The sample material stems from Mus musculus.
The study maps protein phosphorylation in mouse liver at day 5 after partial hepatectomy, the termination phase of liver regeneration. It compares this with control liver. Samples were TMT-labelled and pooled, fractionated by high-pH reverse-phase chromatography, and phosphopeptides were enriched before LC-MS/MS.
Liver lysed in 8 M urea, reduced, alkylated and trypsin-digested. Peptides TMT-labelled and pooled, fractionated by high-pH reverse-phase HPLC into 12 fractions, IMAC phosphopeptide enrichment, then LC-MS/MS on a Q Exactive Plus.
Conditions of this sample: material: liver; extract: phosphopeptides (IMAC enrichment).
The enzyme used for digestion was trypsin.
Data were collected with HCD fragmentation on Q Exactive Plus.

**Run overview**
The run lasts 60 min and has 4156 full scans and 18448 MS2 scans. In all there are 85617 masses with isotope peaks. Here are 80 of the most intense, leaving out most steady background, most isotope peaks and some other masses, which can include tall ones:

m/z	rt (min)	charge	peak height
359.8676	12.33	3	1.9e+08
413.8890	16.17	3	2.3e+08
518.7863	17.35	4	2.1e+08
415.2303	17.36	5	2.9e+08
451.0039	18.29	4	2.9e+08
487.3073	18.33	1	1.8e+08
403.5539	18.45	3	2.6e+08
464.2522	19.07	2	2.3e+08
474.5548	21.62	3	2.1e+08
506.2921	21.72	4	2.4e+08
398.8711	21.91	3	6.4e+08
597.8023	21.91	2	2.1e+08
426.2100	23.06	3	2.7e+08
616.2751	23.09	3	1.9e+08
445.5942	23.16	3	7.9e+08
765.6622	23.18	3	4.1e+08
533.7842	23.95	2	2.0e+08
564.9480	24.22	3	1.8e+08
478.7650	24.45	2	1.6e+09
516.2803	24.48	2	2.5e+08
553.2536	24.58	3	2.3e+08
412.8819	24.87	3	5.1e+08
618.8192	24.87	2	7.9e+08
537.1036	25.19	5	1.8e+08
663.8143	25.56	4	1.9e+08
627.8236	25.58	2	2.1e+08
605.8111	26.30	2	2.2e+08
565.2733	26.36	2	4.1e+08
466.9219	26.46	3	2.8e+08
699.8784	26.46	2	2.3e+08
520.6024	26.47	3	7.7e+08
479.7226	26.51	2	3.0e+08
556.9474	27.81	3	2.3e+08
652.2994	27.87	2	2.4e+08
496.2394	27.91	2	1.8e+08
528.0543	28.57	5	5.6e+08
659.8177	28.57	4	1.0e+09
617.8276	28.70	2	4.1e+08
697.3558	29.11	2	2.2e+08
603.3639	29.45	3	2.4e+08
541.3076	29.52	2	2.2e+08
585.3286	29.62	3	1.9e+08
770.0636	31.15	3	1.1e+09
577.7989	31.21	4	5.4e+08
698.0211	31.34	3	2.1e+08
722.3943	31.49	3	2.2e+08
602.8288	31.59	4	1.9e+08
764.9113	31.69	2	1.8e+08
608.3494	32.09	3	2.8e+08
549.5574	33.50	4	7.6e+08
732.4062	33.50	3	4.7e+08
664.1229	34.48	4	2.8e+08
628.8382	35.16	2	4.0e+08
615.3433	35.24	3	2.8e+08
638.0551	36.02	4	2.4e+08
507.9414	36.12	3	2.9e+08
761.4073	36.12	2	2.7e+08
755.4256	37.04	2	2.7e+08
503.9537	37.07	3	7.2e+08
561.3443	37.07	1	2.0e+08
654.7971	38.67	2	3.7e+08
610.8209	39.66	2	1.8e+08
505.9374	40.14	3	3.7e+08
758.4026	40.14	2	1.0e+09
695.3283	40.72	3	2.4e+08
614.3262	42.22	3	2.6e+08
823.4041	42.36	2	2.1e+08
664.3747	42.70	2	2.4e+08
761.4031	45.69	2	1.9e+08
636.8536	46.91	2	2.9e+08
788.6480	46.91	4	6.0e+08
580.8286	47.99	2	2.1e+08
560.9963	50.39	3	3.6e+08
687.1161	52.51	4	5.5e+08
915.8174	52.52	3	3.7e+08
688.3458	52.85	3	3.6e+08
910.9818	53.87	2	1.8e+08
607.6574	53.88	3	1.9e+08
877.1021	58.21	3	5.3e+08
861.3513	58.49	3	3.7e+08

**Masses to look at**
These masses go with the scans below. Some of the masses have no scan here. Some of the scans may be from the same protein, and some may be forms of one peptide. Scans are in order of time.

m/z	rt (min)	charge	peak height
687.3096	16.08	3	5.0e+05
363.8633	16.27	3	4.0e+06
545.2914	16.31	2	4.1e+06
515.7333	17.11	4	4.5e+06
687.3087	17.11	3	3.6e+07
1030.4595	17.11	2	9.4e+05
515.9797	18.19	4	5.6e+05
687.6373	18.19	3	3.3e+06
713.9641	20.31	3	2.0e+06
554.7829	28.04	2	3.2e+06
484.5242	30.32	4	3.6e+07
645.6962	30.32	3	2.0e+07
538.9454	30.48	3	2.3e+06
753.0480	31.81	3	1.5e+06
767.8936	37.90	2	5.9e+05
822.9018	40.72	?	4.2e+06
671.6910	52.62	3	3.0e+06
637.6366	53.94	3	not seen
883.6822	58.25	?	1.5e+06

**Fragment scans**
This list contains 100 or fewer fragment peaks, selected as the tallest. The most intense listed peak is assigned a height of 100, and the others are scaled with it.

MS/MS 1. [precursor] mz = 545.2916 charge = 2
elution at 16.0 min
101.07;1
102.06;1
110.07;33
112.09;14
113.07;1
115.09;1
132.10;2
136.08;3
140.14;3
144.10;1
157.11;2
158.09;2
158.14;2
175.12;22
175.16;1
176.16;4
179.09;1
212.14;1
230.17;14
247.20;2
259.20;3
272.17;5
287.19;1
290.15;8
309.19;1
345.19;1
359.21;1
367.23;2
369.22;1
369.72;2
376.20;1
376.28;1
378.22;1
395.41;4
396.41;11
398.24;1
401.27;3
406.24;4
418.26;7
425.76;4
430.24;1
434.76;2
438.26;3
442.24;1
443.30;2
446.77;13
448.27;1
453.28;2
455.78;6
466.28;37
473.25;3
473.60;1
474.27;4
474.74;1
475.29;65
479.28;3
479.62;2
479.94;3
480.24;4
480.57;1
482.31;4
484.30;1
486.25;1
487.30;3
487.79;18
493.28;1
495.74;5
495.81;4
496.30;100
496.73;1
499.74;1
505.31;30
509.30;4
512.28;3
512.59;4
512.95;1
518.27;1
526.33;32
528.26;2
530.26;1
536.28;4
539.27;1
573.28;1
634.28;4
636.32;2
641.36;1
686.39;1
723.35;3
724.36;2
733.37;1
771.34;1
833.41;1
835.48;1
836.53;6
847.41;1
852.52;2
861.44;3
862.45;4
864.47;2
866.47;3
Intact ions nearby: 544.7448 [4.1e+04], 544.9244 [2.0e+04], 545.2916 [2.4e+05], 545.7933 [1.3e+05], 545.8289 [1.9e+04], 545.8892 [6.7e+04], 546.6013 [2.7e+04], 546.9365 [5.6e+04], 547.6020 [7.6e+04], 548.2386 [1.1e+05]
Proposed peptide: (tmt)-GRT(ph)PPPR
Assignment confidence: 99%
Protein: Ribonuclease 3 (Drosha, Q5HZJ0)
Fragment ions:
112.09,immonium R-17
157.11,y(1)-18
158.09,y(1)-17
175.12,y(1)
230.17,whole tag
259.20,a(1)
272.17,y(2)
287.19,b(1)
369.22,y(3)
443.30,b(2)
448.27,y(4)-18
466.28,y(4)
496.30,parent-98^2
526.33,b(3)-98
536.28,parent-18^2

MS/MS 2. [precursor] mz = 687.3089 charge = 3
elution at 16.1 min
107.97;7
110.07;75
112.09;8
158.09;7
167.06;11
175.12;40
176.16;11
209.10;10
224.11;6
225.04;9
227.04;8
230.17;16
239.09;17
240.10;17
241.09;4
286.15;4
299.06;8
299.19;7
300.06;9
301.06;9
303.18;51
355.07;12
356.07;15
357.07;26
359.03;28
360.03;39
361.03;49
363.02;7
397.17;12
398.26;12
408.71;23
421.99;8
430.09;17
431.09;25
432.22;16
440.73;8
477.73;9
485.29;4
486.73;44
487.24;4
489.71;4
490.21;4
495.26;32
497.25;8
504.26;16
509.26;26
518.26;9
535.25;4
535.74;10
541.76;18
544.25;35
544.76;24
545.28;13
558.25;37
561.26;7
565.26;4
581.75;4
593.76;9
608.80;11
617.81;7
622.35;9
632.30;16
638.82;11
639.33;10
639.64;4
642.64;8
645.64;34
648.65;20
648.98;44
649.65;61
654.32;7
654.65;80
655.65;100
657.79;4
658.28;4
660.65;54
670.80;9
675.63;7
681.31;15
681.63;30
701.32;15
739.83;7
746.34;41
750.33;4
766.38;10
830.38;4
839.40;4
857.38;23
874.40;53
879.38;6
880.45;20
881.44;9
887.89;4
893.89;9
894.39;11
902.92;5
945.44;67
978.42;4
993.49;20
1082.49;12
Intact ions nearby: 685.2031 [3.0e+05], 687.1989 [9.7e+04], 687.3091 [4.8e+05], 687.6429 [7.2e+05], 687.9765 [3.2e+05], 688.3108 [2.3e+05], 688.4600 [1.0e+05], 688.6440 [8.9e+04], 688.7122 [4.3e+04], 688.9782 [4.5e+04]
Proposed peptide: (tmt)-S(ph)VSHGSNHAQNAEEQR
Assignment confidence: 98%
Protein: Protein PRRC2C (Prrc2c, Q3TLH4)
Fragment ions:
110.07,immonium H
112.09,immonium R-17
158.09,y(1)-17
175.12,y(1)
209.10,int. HA
230.17,whole tag
286.15,y(2)-17
303.18,y(2)
397.17,b(1)
398.26,b(2)-98
432.22,y(3)
440.73,b(7)-98^2
485.29,b(3)-98
489.71,b(7)^2
490.21,b(7)^2+i
509.26,b(8)-98^2
541.76,y(9)^2
558.25,b(8)^2
561.26,y(4)
565.26,b(3)-18
593.76,b(9)^2
608.80,b(10)-98^2
622.35,b(4)-98
632.30,y(5)
654.65,parent-98^3
657.79,b(10)^2
670.80,y(12)^2
681.31,parent-18^3
681.63,parent-17^3
746.34,y(6)
750.33,b(12)^2
830.38,b(14)-98^2
857.38,y(7)-17
874.40,y(7)
879.38,b(14)^2
880.45,b(7)-98
945.44,y(8)
978.42,b(7)
1082.49,y(9)

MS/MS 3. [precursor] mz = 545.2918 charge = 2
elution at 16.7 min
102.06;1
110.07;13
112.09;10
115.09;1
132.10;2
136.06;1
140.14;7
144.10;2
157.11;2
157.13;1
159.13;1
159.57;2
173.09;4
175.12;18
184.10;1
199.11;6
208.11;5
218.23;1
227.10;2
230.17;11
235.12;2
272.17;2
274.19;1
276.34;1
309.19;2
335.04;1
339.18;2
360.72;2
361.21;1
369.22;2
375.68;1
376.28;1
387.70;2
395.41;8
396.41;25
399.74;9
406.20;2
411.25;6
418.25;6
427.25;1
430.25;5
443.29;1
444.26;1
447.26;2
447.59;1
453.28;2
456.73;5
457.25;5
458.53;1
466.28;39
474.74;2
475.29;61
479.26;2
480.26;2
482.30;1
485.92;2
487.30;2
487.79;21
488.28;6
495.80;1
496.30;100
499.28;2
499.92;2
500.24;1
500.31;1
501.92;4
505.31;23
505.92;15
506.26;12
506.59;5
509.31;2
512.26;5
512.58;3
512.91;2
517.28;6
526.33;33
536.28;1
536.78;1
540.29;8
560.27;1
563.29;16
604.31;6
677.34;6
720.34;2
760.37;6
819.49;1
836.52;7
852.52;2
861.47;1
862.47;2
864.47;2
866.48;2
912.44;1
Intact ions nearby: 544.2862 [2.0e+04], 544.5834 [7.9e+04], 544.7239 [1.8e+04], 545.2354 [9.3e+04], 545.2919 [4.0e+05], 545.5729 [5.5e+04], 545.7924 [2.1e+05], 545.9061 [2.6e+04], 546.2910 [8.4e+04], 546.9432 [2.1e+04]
Same precursor as scan 1. Recurring here: scan 1's b(2), y(1), y(2), y(3) and y(4).
Proposed peptide: (tmt)-GRT(ph)PPPR
Assignment confidence: 95%
Protein: Ribonuclease 3 (Drosha, Q5HZJ0)
Fragment ions:
112.09,immonium R-17
157.11,y(1)-18
175.12,y(1)
230.17,whole tag
272.17,y(2)
360.72,b(5)-98^2
369.22,y(3)
443.29,b(2)
466.28,y(4)
496.30,parent-98^2
526.33,b(3)-98
536.28,parent-18^2
536.78,parent-17^2

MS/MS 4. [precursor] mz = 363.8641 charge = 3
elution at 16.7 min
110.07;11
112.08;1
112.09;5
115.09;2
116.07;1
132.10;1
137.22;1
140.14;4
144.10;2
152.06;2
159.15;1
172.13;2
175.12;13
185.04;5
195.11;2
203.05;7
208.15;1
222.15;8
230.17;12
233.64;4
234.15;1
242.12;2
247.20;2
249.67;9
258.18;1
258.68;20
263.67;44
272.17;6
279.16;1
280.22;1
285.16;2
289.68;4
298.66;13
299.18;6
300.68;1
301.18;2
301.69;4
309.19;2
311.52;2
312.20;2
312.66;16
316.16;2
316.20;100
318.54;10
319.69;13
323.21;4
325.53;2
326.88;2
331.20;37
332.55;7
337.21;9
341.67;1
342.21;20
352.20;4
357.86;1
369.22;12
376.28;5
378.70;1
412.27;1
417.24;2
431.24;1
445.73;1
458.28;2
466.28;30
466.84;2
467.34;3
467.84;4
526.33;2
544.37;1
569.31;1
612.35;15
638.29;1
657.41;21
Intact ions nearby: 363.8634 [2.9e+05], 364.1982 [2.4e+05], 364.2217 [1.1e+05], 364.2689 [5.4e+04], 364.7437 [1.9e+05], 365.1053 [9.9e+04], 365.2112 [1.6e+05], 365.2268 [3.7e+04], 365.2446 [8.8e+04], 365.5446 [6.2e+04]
The same neutral mass as scan 3, at another charge and at about the same time. Recurring here: that scan's y(1), y(2), y(3) and y(4).
Proposed peptide: (tmt)-GRT(ph)PPPR
Assignment confidence: 99%
Protein: Ribonuclease 3 (Drosha, Q5HZJ0)
Fragment ions:
112.09,immonium R-17
175.12,y(1)
222.15,b(2)^2
230.17,whole tag
233.64,y(4)^2
263.67,b(3)-98^2
272.17,y(2)
312.20,b(4)-98^2
312.66,b(3)^2
331.20,parent-98^3
352.20,y(3)-17
357.86,parent-18^3
369.22,y(3)
466.28,y(4)
526.33,b(3)-98

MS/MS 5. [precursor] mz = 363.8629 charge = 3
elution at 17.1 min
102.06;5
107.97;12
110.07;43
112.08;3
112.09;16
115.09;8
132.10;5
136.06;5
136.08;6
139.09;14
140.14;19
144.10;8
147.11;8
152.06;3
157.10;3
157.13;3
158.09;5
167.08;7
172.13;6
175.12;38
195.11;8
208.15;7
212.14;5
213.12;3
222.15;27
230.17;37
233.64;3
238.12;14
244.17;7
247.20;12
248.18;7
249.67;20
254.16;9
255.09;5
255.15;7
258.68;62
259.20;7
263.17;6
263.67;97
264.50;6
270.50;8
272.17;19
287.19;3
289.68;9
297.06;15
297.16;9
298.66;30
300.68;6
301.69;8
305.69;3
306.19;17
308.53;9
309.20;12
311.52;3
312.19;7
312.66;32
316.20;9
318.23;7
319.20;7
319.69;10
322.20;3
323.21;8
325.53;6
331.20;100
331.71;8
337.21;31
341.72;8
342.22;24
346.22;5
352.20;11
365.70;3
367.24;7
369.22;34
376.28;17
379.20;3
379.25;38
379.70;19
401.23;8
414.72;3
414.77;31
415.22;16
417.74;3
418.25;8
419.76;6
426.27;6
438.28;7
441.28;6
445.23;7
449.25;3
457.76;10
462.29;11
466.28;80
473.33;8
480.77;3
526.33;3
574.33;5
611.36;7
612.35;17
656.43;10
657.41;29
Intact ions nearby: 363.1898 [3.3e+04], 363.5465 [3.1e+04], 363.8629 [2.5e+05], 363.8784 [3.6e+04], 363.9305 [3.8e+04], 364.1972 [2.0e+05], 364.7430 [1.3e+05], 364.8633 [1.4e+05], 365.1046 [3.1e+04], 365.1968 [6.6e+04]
The same neutral mass as scan 1, at another charge. Shared peaks include scan 1's b(1), y(1), y(2), y(3) and y(4).
Proposed peptide: (tmt)-GRT(ph)PPPR
Assignment confidence: 99%
Protein: Ribonuclease 3 (Drosha, Q5HZJ0)
Fragment ions:
112.09,immonium R-17
158.09,y(1)-17
175.12,y(1)
222.15,b(2)^2
230.17,whole tag
233.64,y(4)^2
254.16,y(2)-18
255.15,y(2)-17
259.20,a(1)
263.67,b(3)-98^2
272.17,y(2)
287.19,b(1)
312.19,b(4)-98^2
312.66,b(3)^2
331.20,parent-98^3
352.20,y(3)-17
369.22,y(3)
426.27,b(2)-17
449.25,y(4)-17
466.28,y(4)
526.33,b(3)-98

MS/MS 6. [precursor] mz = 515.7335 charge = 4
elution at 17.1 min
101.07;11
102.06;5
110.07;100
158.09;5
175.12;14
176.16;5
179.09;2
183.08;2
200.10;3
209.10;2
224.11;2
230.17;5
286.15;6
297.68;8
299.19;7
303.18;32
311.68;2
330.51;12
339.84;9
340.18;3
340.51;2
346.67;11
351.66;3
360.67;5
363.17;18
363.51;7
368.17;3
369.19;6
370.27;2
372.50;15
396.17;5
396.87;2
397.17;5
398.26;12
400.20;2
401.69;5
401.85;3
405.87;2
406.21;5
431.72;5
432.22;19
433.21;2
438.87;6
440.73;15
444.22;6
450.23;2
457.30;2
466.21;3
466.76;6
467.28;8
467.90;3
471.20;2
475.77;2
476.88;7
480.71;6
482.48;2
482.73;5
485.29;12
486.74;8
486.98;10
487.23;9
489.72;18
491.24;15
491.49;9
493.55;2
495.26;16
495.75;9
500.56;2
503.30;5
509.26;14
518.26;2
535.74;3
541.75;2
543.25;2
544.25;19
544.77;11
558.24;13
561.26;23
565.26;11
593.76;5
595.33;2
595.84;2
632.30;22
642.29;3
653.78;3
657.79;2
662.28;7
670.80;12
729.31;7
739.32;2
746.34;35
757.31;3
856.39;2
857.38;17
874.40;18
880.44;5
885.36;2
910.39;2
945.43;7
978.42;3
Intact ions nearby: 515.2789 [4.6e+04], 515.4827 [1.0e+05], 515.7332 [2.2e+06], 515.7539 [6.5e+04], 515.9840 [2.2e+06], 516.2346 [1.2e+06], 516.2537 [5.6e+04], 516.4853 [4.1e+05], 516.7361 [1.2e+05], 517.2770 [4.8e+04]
The same neutral mass as scan 2, in a different charge state. Shared peaks include that scan's y(3), y(4), y(5), y(6), y(7), y(8), y(9)^2 and y(12)^2.
Proposed peptide: (tmt)-S(ph)VSHGSNHAQNAEEQR
Assignment confidence: 99%
Protein: Protein PRRC2C (Prrc2c, Q3TLH4)
Fragment ions:
101.07,immonium Q
102.06,immonium E
110.07,immonium H
158.09,y(1)-17
175.12,y(1)
200.10,int. AQ
209.10,int. HA
230.17,whole tag
286.15,y(2)-17
303.18,y(2)
311.68,b(4)-98^2
351.66,b(4)-18^2
360.67,b(4)^2
372.50,b(8)^3
397.17,b(1)
398.26,b(2)-98
432.22,y(3)
438.87,b(10)^3
440.73,b(7)-98^2
476.88,b(11)^3
480.71,b(7)-18^2
485.29,b(3)-98
489.72,b(7)^2
491.24,parent-98^4
491.49,parent-98^4+i
500.56,b(12)^3
509.26,b(8)-98^2
541.75,y(9)^2
543.25,y(4)-18
544.77,b(9)-98^2
558.24,b(8)^2
561.26,y(4)
565.26,b(3)-18
593.76,b(9)^2
632.30,y(5)
642.29,y(11)^2
657.79,b(10)^2
662.28,y(12)-17^2
670.80,y(12)^2
729.31,y(6)-17
739.32,y(13)^2
746.34,y(6)
856.39,y(7)-18
857.38,y(7)-17
874.40,y(7)
880.44,b(7)-98
945.43,y(8)
978.42,b(7)

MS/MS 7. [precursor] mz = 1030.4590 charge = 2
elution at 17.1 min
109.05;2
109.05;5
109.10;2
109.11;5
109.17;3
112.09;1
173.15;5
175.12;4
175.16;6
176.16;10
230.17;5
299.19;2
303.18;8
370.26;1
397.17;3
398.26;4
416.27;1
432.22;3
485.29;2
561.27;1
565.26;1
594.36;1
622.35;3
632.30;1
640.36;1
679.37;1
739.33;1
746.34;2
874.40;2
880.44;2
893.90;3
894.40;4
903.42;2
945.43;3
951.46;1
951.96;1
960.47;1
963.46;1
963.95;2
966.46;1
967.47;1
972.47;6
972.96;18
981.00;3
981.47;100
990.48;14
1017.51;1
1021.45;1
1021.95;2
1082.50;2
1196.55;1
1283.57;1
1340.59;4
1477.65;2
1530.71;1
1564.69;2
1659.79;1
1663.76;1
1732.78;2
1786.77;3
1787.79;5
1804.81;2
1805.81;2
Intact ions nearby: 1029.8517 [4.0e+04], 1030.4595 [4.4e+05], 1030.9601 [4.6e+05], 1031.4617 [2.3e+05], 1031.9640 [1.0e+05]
The same neutral mass as scan 2, at another charge. Recurring here: that scan's y(2), y(3), y(4), y(5), y(6), y(7), y(8) and y(9).
Proposed peptide: (tmt)-S(ph)VSHGSNHAQNAEEQR
Assignment confidence: 99%
Protein: Protein PRRC2C (Prrc2c, Q3TLH4)
Fragment ions:
112.09,immonium R-17
175.12,y(1)
230.17,whole tag
303.18,y(2)
397.17,b(1)
398.26,b(2)-98
432.22,y(3)
485.29,b(3)-98
561.27,y(4)
565.26,b(3)-18
622.35,b(4)-98
632.30,y(5)
679.37,b(5)-98
739.33,y(13)^2
746.34,y(6)
874.40,y(7)
880.44,b(7)-98
945.43,y(8)
981.47,parent-98^2
1017.51,b(8)-98
1021.45,parent-18^2
1021.95,parent-17^2
1082.50,y(9)
1196.55,y(10)
1283.57,y(11)
1340.59,y(12)
1477.65,y(13)
1530.71,b(13)-98
1564.69,y(14)
1659.79,b(14)-98
1663.76,y(15)

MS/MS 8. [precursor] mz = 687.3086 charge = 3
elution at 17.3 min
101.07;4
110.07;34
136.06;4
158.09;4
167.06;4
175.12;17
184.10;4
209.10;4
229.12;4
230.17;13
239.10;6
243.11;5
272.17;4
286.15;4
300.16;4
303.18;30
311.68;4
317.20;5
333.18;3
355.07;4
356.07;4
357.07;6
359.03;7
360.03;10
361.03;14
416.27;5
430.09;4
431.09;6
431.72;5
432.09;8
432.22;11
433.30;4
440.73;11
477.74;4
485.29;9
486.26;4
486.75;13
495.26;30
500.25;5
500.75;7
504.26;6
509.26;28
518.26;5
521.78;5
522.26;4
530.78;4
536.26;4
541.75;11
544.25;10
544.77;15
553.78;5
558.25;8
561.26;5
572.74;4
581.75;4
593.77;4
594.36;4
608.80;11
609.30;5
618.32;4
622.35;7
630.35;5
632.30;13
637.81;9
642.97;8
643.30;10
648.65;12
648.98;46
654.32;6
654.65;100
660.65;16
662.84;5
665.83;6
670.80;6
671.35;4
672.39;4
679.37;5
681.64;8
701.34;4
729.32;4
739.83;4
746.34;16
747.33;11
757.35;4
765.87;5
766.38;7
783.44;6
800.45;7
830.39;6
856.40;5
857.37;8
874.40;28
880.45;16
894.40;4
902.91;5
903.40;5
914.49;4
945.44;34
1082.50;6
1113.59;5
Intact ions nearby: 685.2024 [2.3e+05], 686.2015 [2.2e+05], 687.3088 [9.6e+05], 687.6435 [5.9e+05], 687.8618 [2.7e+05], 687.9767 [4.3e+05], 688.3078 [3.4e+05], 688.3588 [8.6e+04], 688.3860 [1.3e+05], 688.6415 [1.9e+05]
Same neutral mass as scan 7, at another charge and at about the same time. A modification may sit on another residue here, which would move the fragments between the two sites. Recurring here: that scan's y(2), y(3), y(4), y(5), y(6), y(7), y(8) and y(9).
Proposed peptide: (tmt)-SVS(ph)HGSNHAQNAEEQR
Assignment confidence: 98%
Protein: Protein PRRC2C (Prrc2c, Q3TLH4)
Fragment ions:
101.07,immonium Q
110.07,immonium H
158.09,y(1)-17
175.12,y(1)
209.10,int. HA
230.17,whole tag
243.11,int. QN
286.15,y(2)-17
303.18,y(2)
311.68,b(4)-98^2
317.20,b(1)
416.27,b(2)
432.22,y(3)
440.73,b(7)-98^2
485.29,b(3)-98
509.26,b(8)-98^2
541.75,y(9)^2
544.77,b(9)-98^2
558.25,b(8)^2
561.26,y(4)
593.77,b(9)^2
608.80,b(10)-98^2
622.35,b(4)-98
632.30,y(5)
654.65,parent-98^3
665.83,b(11)-98^2
670.80,y(12)^2
679.37,b(5)-98
681.64,parent-17^3
701.34,b(12)-98^2
729.32,y(6)-17
746.34,y(6)
765.87,b(13)-98^2
830.39,b(14)-98^2
856.40,y(7)-18
857.37,y(7)-17
874.40,y(7)
880.45,b(7)-98
945.44,y(8)
1082.50,y(9)

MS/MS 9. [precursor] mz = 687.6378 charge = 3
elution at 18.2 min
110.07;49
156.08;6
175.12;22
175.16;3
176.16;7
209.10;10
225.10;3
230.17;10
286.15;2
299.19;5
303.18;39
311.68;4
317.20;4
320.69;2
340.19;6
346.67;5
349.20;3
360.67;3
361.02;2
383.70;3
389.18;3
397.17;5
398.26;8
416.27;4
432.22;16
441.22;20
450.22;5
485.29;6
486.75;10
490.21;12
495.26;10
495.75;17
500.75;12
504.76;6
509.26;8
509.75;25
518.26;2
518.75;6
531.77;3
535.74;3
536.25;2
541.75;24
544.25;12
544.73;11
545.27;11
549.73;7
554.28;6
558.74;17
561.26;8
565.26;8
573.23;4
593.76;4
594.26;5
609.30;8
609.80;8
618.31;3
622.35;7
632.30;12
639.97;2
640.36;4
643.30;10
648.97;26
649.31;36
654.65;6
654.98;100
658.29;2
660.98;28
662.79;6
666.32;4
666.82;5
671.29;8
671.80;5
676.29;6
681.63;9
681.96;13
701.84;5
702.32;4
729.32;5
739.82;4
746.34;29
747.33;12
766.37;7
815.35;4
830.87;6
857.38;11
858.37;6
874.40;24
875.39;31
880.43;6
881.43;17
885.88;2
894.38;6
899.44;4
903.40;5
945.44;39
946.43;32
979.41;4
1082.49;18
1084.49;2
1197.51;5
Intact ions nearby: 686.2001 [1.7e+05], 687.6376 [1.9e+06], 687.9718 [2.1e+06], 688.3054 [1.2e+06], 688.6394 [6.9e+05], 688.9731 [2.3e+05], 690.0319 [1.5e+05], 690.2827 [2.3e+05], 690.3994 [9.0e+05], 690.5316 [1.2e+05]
Relative to scan 6, this peptide measures about 0.99 Da heavier. Recurring here: that scan's y(2), y(3), y(4), y(5), y(6), y(7), y(8) and y(9)^2. Shifted by that mass, divided by the ion's charge: scan 6's b(7) to 979.41, b(7)^2 to 490.21, b(8)^2 to 558.74, b(9)^2 to 594.26, b(10)^2 to 658.29.
Proposed peptide: (tmt)-SVSHGS(ph)N(deam)HAQNAEEQR
Assignment confidence: 90%
Protein: Protein PRRC2C (Prrc2c, Q3TLH4)
Fragment ions:
110.07,immonium H
175.12,y(1)
209.10,int. HA
225.10,int. SH
230.17,whole tag
286.15,y(2)-17
303.18,y(2)
311.68,b(4)-18^2
317.20,b(1)
320.69,b(4)^2
340.19,b(5)-18^2
349.20,b(5)^2
383.70,b(6)-98^2
398.26,b(2)-18
416.27,b(2)
432.22,y(3)
441.22,b(7)-98^2
485.29,b(3)-18
490.21,b(7)^2
509.75,b(8)-98^2
541.75,y(9)^2
545.27,b(9)-98^2
549.73,b(8)-18^2
558.74,b(8)^2
561.26,y(4)
594.26,b(9)^2
609.30,b(10)-98^2
622.35,b(4)-18
632.30,y(5)
640.36,b(4)
654.98,parent-98^3
658.29,b(10)^2
666.32,b(11)-98^2
666.82,b(11)-98^2+i
681.63,parent-18^3
681.96,parent-17^3
701.84,b(12)-98^2
729.32,y(6)-17
746.34,y(6)
815.35,b(13)^2
830.87,b(14)-98^2
857.38,y(7)-17
874.40,y(7)
881.43,b(7)-98
945.44,y(8)
979.41,b(7)
1082.49,y(9)

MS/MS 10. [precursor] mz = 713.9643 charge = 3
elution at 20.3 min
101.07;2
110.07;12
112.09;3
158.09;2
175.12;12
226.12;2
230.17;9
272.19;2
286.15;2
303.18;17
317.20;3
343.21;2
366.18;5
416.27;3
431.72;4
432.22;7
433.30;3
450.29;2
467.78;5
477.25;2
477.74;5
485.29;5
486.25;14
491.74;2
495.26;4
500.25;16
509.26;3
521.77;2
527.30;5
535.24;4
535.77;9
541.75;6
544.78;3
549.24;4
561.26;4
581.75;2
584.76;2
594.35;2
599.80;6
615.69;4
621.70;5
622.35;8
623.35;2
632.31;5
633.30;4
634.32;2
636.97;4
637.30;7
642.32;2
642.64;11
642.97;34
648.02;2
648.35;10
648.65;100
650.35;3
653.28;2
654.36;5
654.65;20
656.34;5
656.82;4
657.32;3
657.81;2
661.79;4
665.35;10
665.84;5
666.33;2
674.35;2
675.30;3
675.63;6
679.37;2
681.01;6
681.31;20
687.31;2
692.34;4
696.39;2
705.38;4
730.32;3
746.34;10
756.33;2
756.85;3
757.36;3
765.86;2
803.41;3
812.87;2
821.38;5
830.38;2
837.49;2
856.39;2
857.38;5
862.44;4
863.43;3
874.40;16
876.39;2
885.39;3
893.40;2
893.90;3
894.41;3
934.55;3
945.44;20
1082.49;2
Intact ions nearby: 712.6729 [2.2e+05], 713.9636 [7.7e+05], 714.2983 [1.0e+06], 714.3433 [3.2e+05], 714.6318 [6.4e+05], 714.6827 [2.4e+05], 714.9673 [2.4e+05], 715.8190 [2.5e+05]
Relative to scan 6, this peptide measures about 79.97 Da heavier. Recurring here: scan 6's y(1), y(2), y(3), y(4), y(6), y(7), y(8) and y(9)^2.
Proposed peptide: (tmt)-SVS(ph)HGS(ph)NHAQNAEEQR
Assignment confidence: 99%
Protein: Protein PRRC2C (Prrc2c, Q3TLH4)
Fragment ions:
101.07,immonium Q
110.07,immonium H
112.09,immonium R-17
158.09,y(1)-17
175.12,y(1)
230.17,whole tag
286.15,y(2)-17
303.18,y(2)
317.20,b(1)
416.27,b(2)
432.22,y(3)
485.29,b(3)-98
541.75,y(9)^2
549.24,b(8)-98^2
561.26,y(4)
584.76,b(9)-98^2
622.35,b(4)-98
661.79,y(12)-98^2
679.37,b(5)-98
681.31,parent-98^3
730.32,y(13)-98^2
746.34,y(6)
856.39,y(7)-18
857.38,y(7)-17
874.40,y(7)
945.44,y(8)
1082.49,y(9)

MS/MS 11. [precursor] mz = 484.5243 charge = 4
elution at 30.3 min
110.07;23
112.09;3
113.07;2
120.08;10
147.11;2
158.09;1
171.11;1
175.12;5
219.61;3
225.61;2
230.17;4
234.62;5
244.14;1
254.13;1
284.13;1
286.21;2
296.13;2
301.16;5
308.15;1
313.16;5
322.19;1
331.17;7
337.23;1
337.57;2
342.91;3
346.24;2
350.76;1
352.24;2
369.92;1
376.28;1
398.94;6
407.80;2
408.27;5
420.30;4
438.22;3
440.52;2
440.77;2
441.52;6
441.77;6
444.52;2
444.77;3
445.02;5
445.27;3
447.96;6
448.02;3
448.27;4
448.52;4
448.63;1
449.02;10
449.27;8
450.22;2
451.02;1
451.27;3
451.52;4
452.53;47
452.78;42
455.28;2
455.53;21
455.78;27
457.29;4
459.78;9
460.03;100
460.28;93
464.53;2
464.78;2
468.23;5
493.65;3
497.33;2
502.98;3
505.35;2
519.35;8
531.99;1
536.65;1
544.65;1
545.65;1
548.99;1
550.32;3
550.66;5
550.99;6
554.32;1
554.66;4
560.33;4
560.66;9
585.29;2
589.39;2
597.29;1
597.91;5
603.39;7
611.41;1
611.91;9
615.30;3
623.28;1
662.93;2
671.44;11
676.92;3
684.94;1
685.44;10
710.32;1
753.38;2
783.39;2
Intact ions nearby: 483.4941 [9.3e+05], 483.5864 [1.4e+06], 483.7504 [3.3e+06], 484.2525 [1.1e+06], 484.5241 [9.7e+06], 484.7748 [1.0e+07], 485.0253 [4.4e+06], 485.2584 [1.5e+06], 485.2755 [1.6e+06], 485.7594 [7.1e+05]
Proposed peptide: (tmt)-LK(tmt)RPTPAFHSS(ph)R
Assignment confidence: 70%
Runners-up: (tmt)-LK(tmt)RPTPAFHS(ph)SR (25%)
Protein: Microtubule-actin cross-linking factor 1, isoforms 6/7 (Macf1, Q69ZZ9)
Fragment ions for the first candidate:
110.07,immonium H
112.09,immonium R-17
120.08,immonium F
158.09,y(1)-17
175.12,y(1)
230.17,whole tag
234.62,y(4)-98^2
244.14,y(2)-98
286.21,b(3)^3
308.15,y(5)-98^2
331.17,y(3)-98
350.76,b(2)^2
352.24,b(5)^3
408.27,b(7)^3
420.30,b(3)-17^2
457.29,b(8)^3
460.03,parent-98^4
460.28,parent-98^4+i
468.23,y(4)-98
502.98,b(9)^3
519.35,b(5)-17^2
531.99,b(10)^3
603.39,b(7)-17^2
611.91,b(7)^2
615.30,y(5)-98
676.92,b(8)-17^2
685.44,b(8)^2
783.39,y(7)-98

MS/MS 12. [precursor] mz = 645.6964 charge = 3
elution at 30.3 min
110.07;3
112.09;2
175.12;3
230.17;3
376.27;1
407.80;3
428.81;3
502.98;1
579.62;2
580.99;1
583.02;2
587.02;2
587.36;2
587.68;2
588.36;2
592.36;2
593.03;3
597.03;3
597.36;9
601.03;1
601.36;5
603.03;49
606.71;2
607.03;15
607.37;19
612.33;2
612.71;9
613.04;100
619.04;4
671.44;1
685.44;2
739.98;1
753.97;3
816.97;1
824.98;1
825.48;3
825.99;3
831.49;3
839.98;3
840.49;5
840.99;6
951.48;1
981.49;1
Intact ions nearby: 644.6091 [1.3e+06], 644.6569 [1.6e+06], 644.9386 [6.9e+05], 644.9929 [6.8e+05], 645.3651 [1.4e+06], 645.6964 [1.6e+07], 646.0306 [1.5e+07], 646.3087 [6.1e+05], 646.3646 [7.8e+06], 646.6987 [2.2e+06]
Proposed peptide: (tmt)-LK(tmt)RPTPAFHS(ph)SR
Assignment confidence: 50%
Runners-up: (tmt)-LK(tmt)RPTPAFHSS(ph)R (35%)
Protein: Microtubule-actin cross-linking factor 1, isoforms 6/7 (Macf1, Q69ZZ9)
Fragment ions for the first candidate:
110.07,immonium H
112.09,immonium R-17
175.12,y(1)
230.17,whole tag
428.81,b(3)^2
613.04,parent-98^3
685.44,b(8)^2
753.97,b(9)^2
981.49,y(9)-98

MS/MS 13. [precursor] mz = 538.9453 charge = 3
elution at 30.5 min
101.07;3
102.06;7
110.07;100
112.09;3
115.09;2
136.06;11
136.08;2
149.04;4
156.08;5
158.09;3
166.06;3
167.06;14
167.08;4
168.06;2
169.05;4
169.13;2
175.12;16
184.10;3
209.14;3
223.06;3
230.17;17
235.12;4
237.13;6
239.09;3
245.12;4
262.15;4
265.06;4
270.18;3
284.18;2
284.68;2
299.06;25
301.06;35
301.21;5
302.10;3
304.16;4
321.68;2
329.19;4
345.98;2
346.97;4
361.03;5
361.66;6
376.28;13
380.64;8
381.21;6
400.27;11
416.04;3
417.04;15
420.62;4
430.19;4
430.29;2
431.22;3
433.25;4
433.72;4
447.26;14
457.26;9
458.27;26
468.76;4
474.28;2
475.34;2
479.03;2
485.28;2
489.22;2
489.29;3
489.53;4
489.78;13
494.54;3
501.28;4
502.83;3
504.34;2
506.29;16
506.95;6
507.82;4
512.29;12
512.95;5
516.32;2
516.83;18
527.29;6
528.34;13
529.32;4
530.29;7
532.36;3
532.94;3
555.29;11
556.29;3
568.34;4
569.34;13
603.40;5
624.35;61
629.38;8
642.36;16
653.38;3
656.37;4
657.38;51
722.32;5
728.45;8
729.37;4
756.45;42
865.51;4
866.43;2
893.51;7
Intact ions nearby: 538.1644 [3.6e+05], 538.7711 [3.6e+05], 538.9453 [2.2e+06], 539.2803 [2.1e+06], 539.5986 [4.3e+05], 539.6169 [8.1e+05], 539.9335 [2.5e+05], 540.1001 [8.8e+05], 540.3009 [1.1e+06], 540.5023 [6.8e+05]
Proposed peptide: (tmt)-AVQEVHPS(ph)PVSR
Assignment confidence: 99%
Protein: Krueppel-like factor 12 (Klf12, O35738)
Fragment ions:
101.07,immonium Q
102.06,immonium E
110.07,immonium H
112.09,immonium R-17
158.09,y(1)-17
175.12,y(1)
209.14,int. VH-28
230.17,whole tag
235.12,int. HP
237.13,int. VH
245.12,y(2)-17
262.15,y(2)
265.06,int. PS(ph)
301.21,b(1)
361.66,y(6)^2
381.21,y(7)-98^2
400.27,b(2)
430.19,y(7)^2
447.26,b(6)^2
458.27,y(4)
506.29,parent-98^3
527.29,y(5)-98
528.34,b(3)
530.29,b(8)-98^2
532.94,parent-18^3
624.35,y(6)-98
629.38,a(4)
657.38,b(4)
722.32,y(6)
728.45,a(5)
756.45,b(5)
865.51,a(6)
893.51,b(6)

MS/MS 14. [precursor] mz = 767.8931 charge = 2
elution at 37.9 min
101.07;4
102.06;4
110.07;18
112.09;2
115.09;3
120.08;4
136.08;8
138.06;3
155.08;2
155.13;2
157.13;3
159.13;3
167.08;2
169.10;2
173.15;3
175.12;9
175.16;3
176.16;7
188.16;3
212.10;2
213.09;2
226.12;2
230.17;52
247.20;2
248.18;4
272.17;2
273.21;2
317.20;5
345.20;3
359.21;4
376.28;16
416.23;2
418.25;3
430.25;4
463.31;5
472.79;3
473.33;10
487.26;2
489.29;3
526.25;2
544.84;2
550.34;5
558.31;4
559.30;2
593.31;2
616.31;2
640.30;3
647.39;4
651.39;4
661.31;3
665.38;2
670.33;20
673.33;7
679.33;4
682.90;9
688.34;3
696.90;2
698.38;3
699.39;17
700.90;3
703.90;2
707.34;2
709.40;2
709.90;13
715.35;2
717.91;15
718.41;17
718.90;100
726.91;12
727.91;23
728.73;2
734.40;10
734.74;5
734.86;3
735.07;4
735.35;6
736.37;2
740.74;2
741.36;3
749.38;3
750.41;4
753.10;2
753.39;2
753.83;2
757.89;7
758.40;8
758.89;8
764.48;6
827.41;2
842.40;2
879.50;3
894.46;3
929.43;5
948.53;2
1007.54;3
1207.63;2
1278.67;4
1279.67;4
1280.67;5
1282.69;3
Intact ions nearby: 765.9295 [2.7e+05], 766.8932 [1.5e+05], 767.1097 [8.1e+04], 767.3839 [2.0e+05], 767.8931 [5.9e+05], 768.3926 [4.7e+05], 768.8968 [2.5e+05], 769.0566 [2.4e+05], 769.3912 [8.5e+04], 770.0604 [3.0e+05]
Proposed peptide: (tmt)-STAS(ph)DLTSSK(tmt)
Assignment confidence: 99%
Protein: Pleckstrin homology domain-containing family M member 2 (Plekhm2, Q80TQ5)
Fragment ions:
230.17,whole tag
317.20,b(1)
376.28,y(1)
418.25,b(2)
463.31,y(2)
489.29,b(3)
550.34,y(3)
558.31,b(4)-98
651.39,y(4)
673.33,b(5)-98
718.90,parent-98^2
758.89,parent-18^2
764.48,y(5)
879.50,y(6)
948.53,y(7)-98

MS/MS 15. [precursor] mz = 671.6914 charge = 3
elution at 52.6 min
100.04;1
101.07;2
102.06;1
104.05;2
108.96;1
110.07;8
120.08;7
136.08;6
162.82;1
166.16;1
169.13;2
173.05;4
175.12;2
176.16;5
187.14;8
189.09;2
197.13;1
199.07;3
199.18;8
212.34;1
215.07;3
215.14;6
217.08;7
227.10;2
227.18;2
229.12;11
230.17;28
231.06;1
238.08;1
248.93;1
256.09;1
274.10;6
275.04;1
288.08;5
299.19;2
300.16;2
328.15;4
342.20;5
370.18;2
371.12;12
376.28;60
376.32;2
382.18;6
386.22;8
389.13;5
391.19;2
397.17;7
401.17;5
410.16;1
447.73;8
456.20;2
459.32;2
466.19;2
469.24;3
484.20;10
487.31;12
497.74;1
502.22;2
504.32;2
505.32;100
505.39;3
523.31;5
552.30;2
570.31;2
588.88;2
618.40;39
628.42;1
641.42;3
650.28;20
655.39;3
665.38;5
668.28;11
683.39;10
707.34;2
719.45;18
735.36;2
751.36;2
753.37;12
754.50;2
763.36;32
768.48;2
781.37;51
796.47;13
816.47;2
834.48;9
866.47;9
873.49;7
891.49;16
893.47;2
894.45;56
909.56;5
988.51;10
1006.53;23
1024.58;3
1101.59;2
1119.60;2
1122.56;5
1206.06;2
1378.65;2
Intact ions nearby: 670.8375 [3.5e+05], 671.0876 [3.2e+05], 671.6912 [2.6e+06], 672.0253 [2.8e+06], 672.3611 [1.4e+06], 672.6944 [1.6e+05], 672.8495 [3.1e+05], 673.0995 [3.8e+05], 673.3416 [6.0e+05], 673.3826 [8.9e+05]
Proposed peptide: (tmt)-S(ph)SPSLLIDGDTLEK(tmt)
Assignment confidence: 80%
Runners-up: (tmt)-SS(ph)PSLLIDGDTLEK(tmt) (15%)
Protein: FYVE, RhoGEF and PH domain-containing protein 5 (Fgd5, Q80UZ0)
Fragment ions for the first candidate:
102.06,immonium E
173.05,int. DG
187.14,int. TL-28
189.09,int. DT-28
197.13,int. TL-18
199.07,int. DT-18
199.18,int. LL-28
215.14,int. TL
217.08,int. DT
227.18,int. LL
229.12,int. ID
230.17,whole tag
256.09,int. GDT-18
274.10,int. GDT
288.08,int. DGD
342.20,int. LID
376.28,y(1)
386.22,b(2)-98
389.13,int. DGDT
397.17,b(1)
401.17,int. IDGD
456.20,a(2)
466.19,b(2)-18
484.20,b(2)
487.31,y(2)-18
505.32,y(2)
570.31,b(4)-98
618.40,y(3)
650.28,b(4)-18
668.28,b(4)
683.39,b(5)-98
719.45,y(4)
753.37,a(5)
763.36,b(5)-18
781.37,b(5)
796.47,b(6)-98
816.47,y(5)-18
834.48,y(5)
873.49,y(6)-18
891.49,y(6)
894.45,b(6)
909.56,b(7)-98
988.51,y(7)-18
1006.53,y(7)
1101.59,y(8)-18
1119.60,y(8)
1122.56,b(8)

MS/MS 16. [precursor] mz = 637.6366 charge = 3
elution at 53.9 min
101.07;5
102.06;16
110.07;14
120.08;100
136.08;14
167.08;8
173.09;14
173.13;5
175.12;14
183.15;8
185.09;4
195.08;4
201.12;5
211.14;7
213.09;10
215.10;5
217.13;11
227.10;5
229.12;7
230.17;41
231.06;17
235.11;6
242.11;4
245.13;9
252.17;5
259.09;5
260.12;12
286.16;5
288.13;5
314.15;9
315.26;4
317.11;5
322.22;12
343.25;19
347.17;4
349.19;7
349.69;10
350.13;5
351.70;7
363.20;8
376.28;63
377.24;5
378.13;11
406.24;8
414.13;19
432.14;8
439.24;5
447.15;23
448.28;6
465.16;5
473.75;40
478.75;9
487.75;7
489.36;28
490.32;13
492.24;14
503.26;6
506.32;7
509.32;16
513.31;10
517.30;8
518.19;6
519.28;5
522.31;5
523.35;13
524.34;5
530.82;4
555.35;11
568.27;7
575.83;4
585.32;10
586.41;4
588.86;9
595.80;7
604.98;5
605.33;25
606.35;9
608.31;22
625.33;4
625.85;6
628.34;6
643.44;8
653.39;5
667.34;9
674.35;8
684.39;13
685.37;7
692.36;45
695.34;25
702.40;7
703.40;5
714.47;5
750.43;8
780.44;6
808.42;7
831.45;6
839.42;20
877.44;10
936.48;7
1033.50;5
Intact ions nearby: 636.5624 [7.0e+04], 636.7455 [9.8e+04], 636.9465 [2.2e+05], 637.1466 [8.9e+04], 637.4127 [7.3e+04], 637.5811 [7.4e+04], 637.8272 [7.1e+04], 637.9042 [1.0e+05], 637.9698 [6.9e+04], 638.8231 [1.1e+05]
Proposed peptide: (tmt)-FAC(cam)SIS(ph)PFSIESTR
Assignment confidence: 99%
Protein: Krueppel-like factor 12 (Klf12, O35738)
Fragment ions:
102.06,immonium E
120.08,immonium F
175.12,y(1)
230.17,whole tag
363.20,y(3)
377.24,b(1)
448.28,b(2)
492.24,y(4)
503.26,y(9)-98^2
604.98,parent-98^3
605.33,y(5)
608.31,b(3)
667.34,a(4)
674.35,y(6)-18
692.36,y(6)
695.34,b(4)
808.42,b(5)
839.42,y(7)
877.44,b(6)-98
936.48,y(8)

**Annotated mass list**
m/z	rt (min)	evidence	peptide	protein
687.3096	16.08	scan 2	(tmt)-S(ph)VSHGSNHAQNAEEQR	Prrc2c
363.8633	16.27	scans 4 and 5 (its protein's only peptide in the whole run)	(tmt)-GRT(ph)PPPR	Drosha (rests on one peptide)
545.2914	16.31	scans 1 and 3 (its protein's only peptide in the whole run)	(tmt)-GRT(ph)PPPR	Drosha (rests on one peptide)
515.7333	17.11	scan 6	(tmt)-S(ph)VSHGSNHAQNAEEQR	Prrc2c
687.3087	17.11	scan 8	(tmt)-SVS(ph)HGSNHAQNAEEQR	Prrc2c
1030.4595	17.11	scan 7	(tmt)-S(ph)VSHGSNHAQNAEEQR	Prrc2c
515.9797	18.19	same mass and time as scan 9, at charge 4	(tmt)-SVSHGS(ph)N(deam)HAQNAEEQR	Prrc2c
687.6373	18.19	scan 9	(tmt)-SVSHGS(ph)N(deam)HAQNAEEQR	Prrc2c
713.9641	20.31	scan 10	(tmt)-SVS(ph)HGS(ph)NHAQNAEEQR	Prrc2c
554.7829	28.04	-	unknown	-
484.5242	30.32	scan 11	(tmt)-LK(tmt)RPTPAFHSS(ph)R (site uncertain)	Macf1
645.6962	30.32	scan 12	(tmt)-LK(tmt)RPTPAFHS(ph)SR (site uncertain)	Macf1
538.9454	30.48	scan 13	(tmt)-AVQEVHPS(ph)PVSR	Klf12
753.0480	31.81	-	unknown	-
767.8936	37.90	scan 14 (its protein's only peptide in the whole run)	(tmt)-STAS(ph)DLTSSK(tmt)	Plekhm2 (rests on one peptide)
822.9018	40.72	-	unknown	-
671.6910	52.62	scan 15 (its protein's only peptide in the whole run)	(tmt)-S(ph)SPSLLIDGDTLEK(tmt) (site uncertain)	Fgd5 (rests on one peptide)
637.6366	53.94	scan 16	(tmt)-FAC(cam)SIS(ph)PFSIESTR	Klf12
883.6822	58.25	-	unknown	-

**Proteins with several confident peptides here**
- Scans 13 and 16: 2 peptides of Krueppel-like factor 12 (Klf12, O35738). These scans cover residues 266-277 and 288-301 of its 402 residues.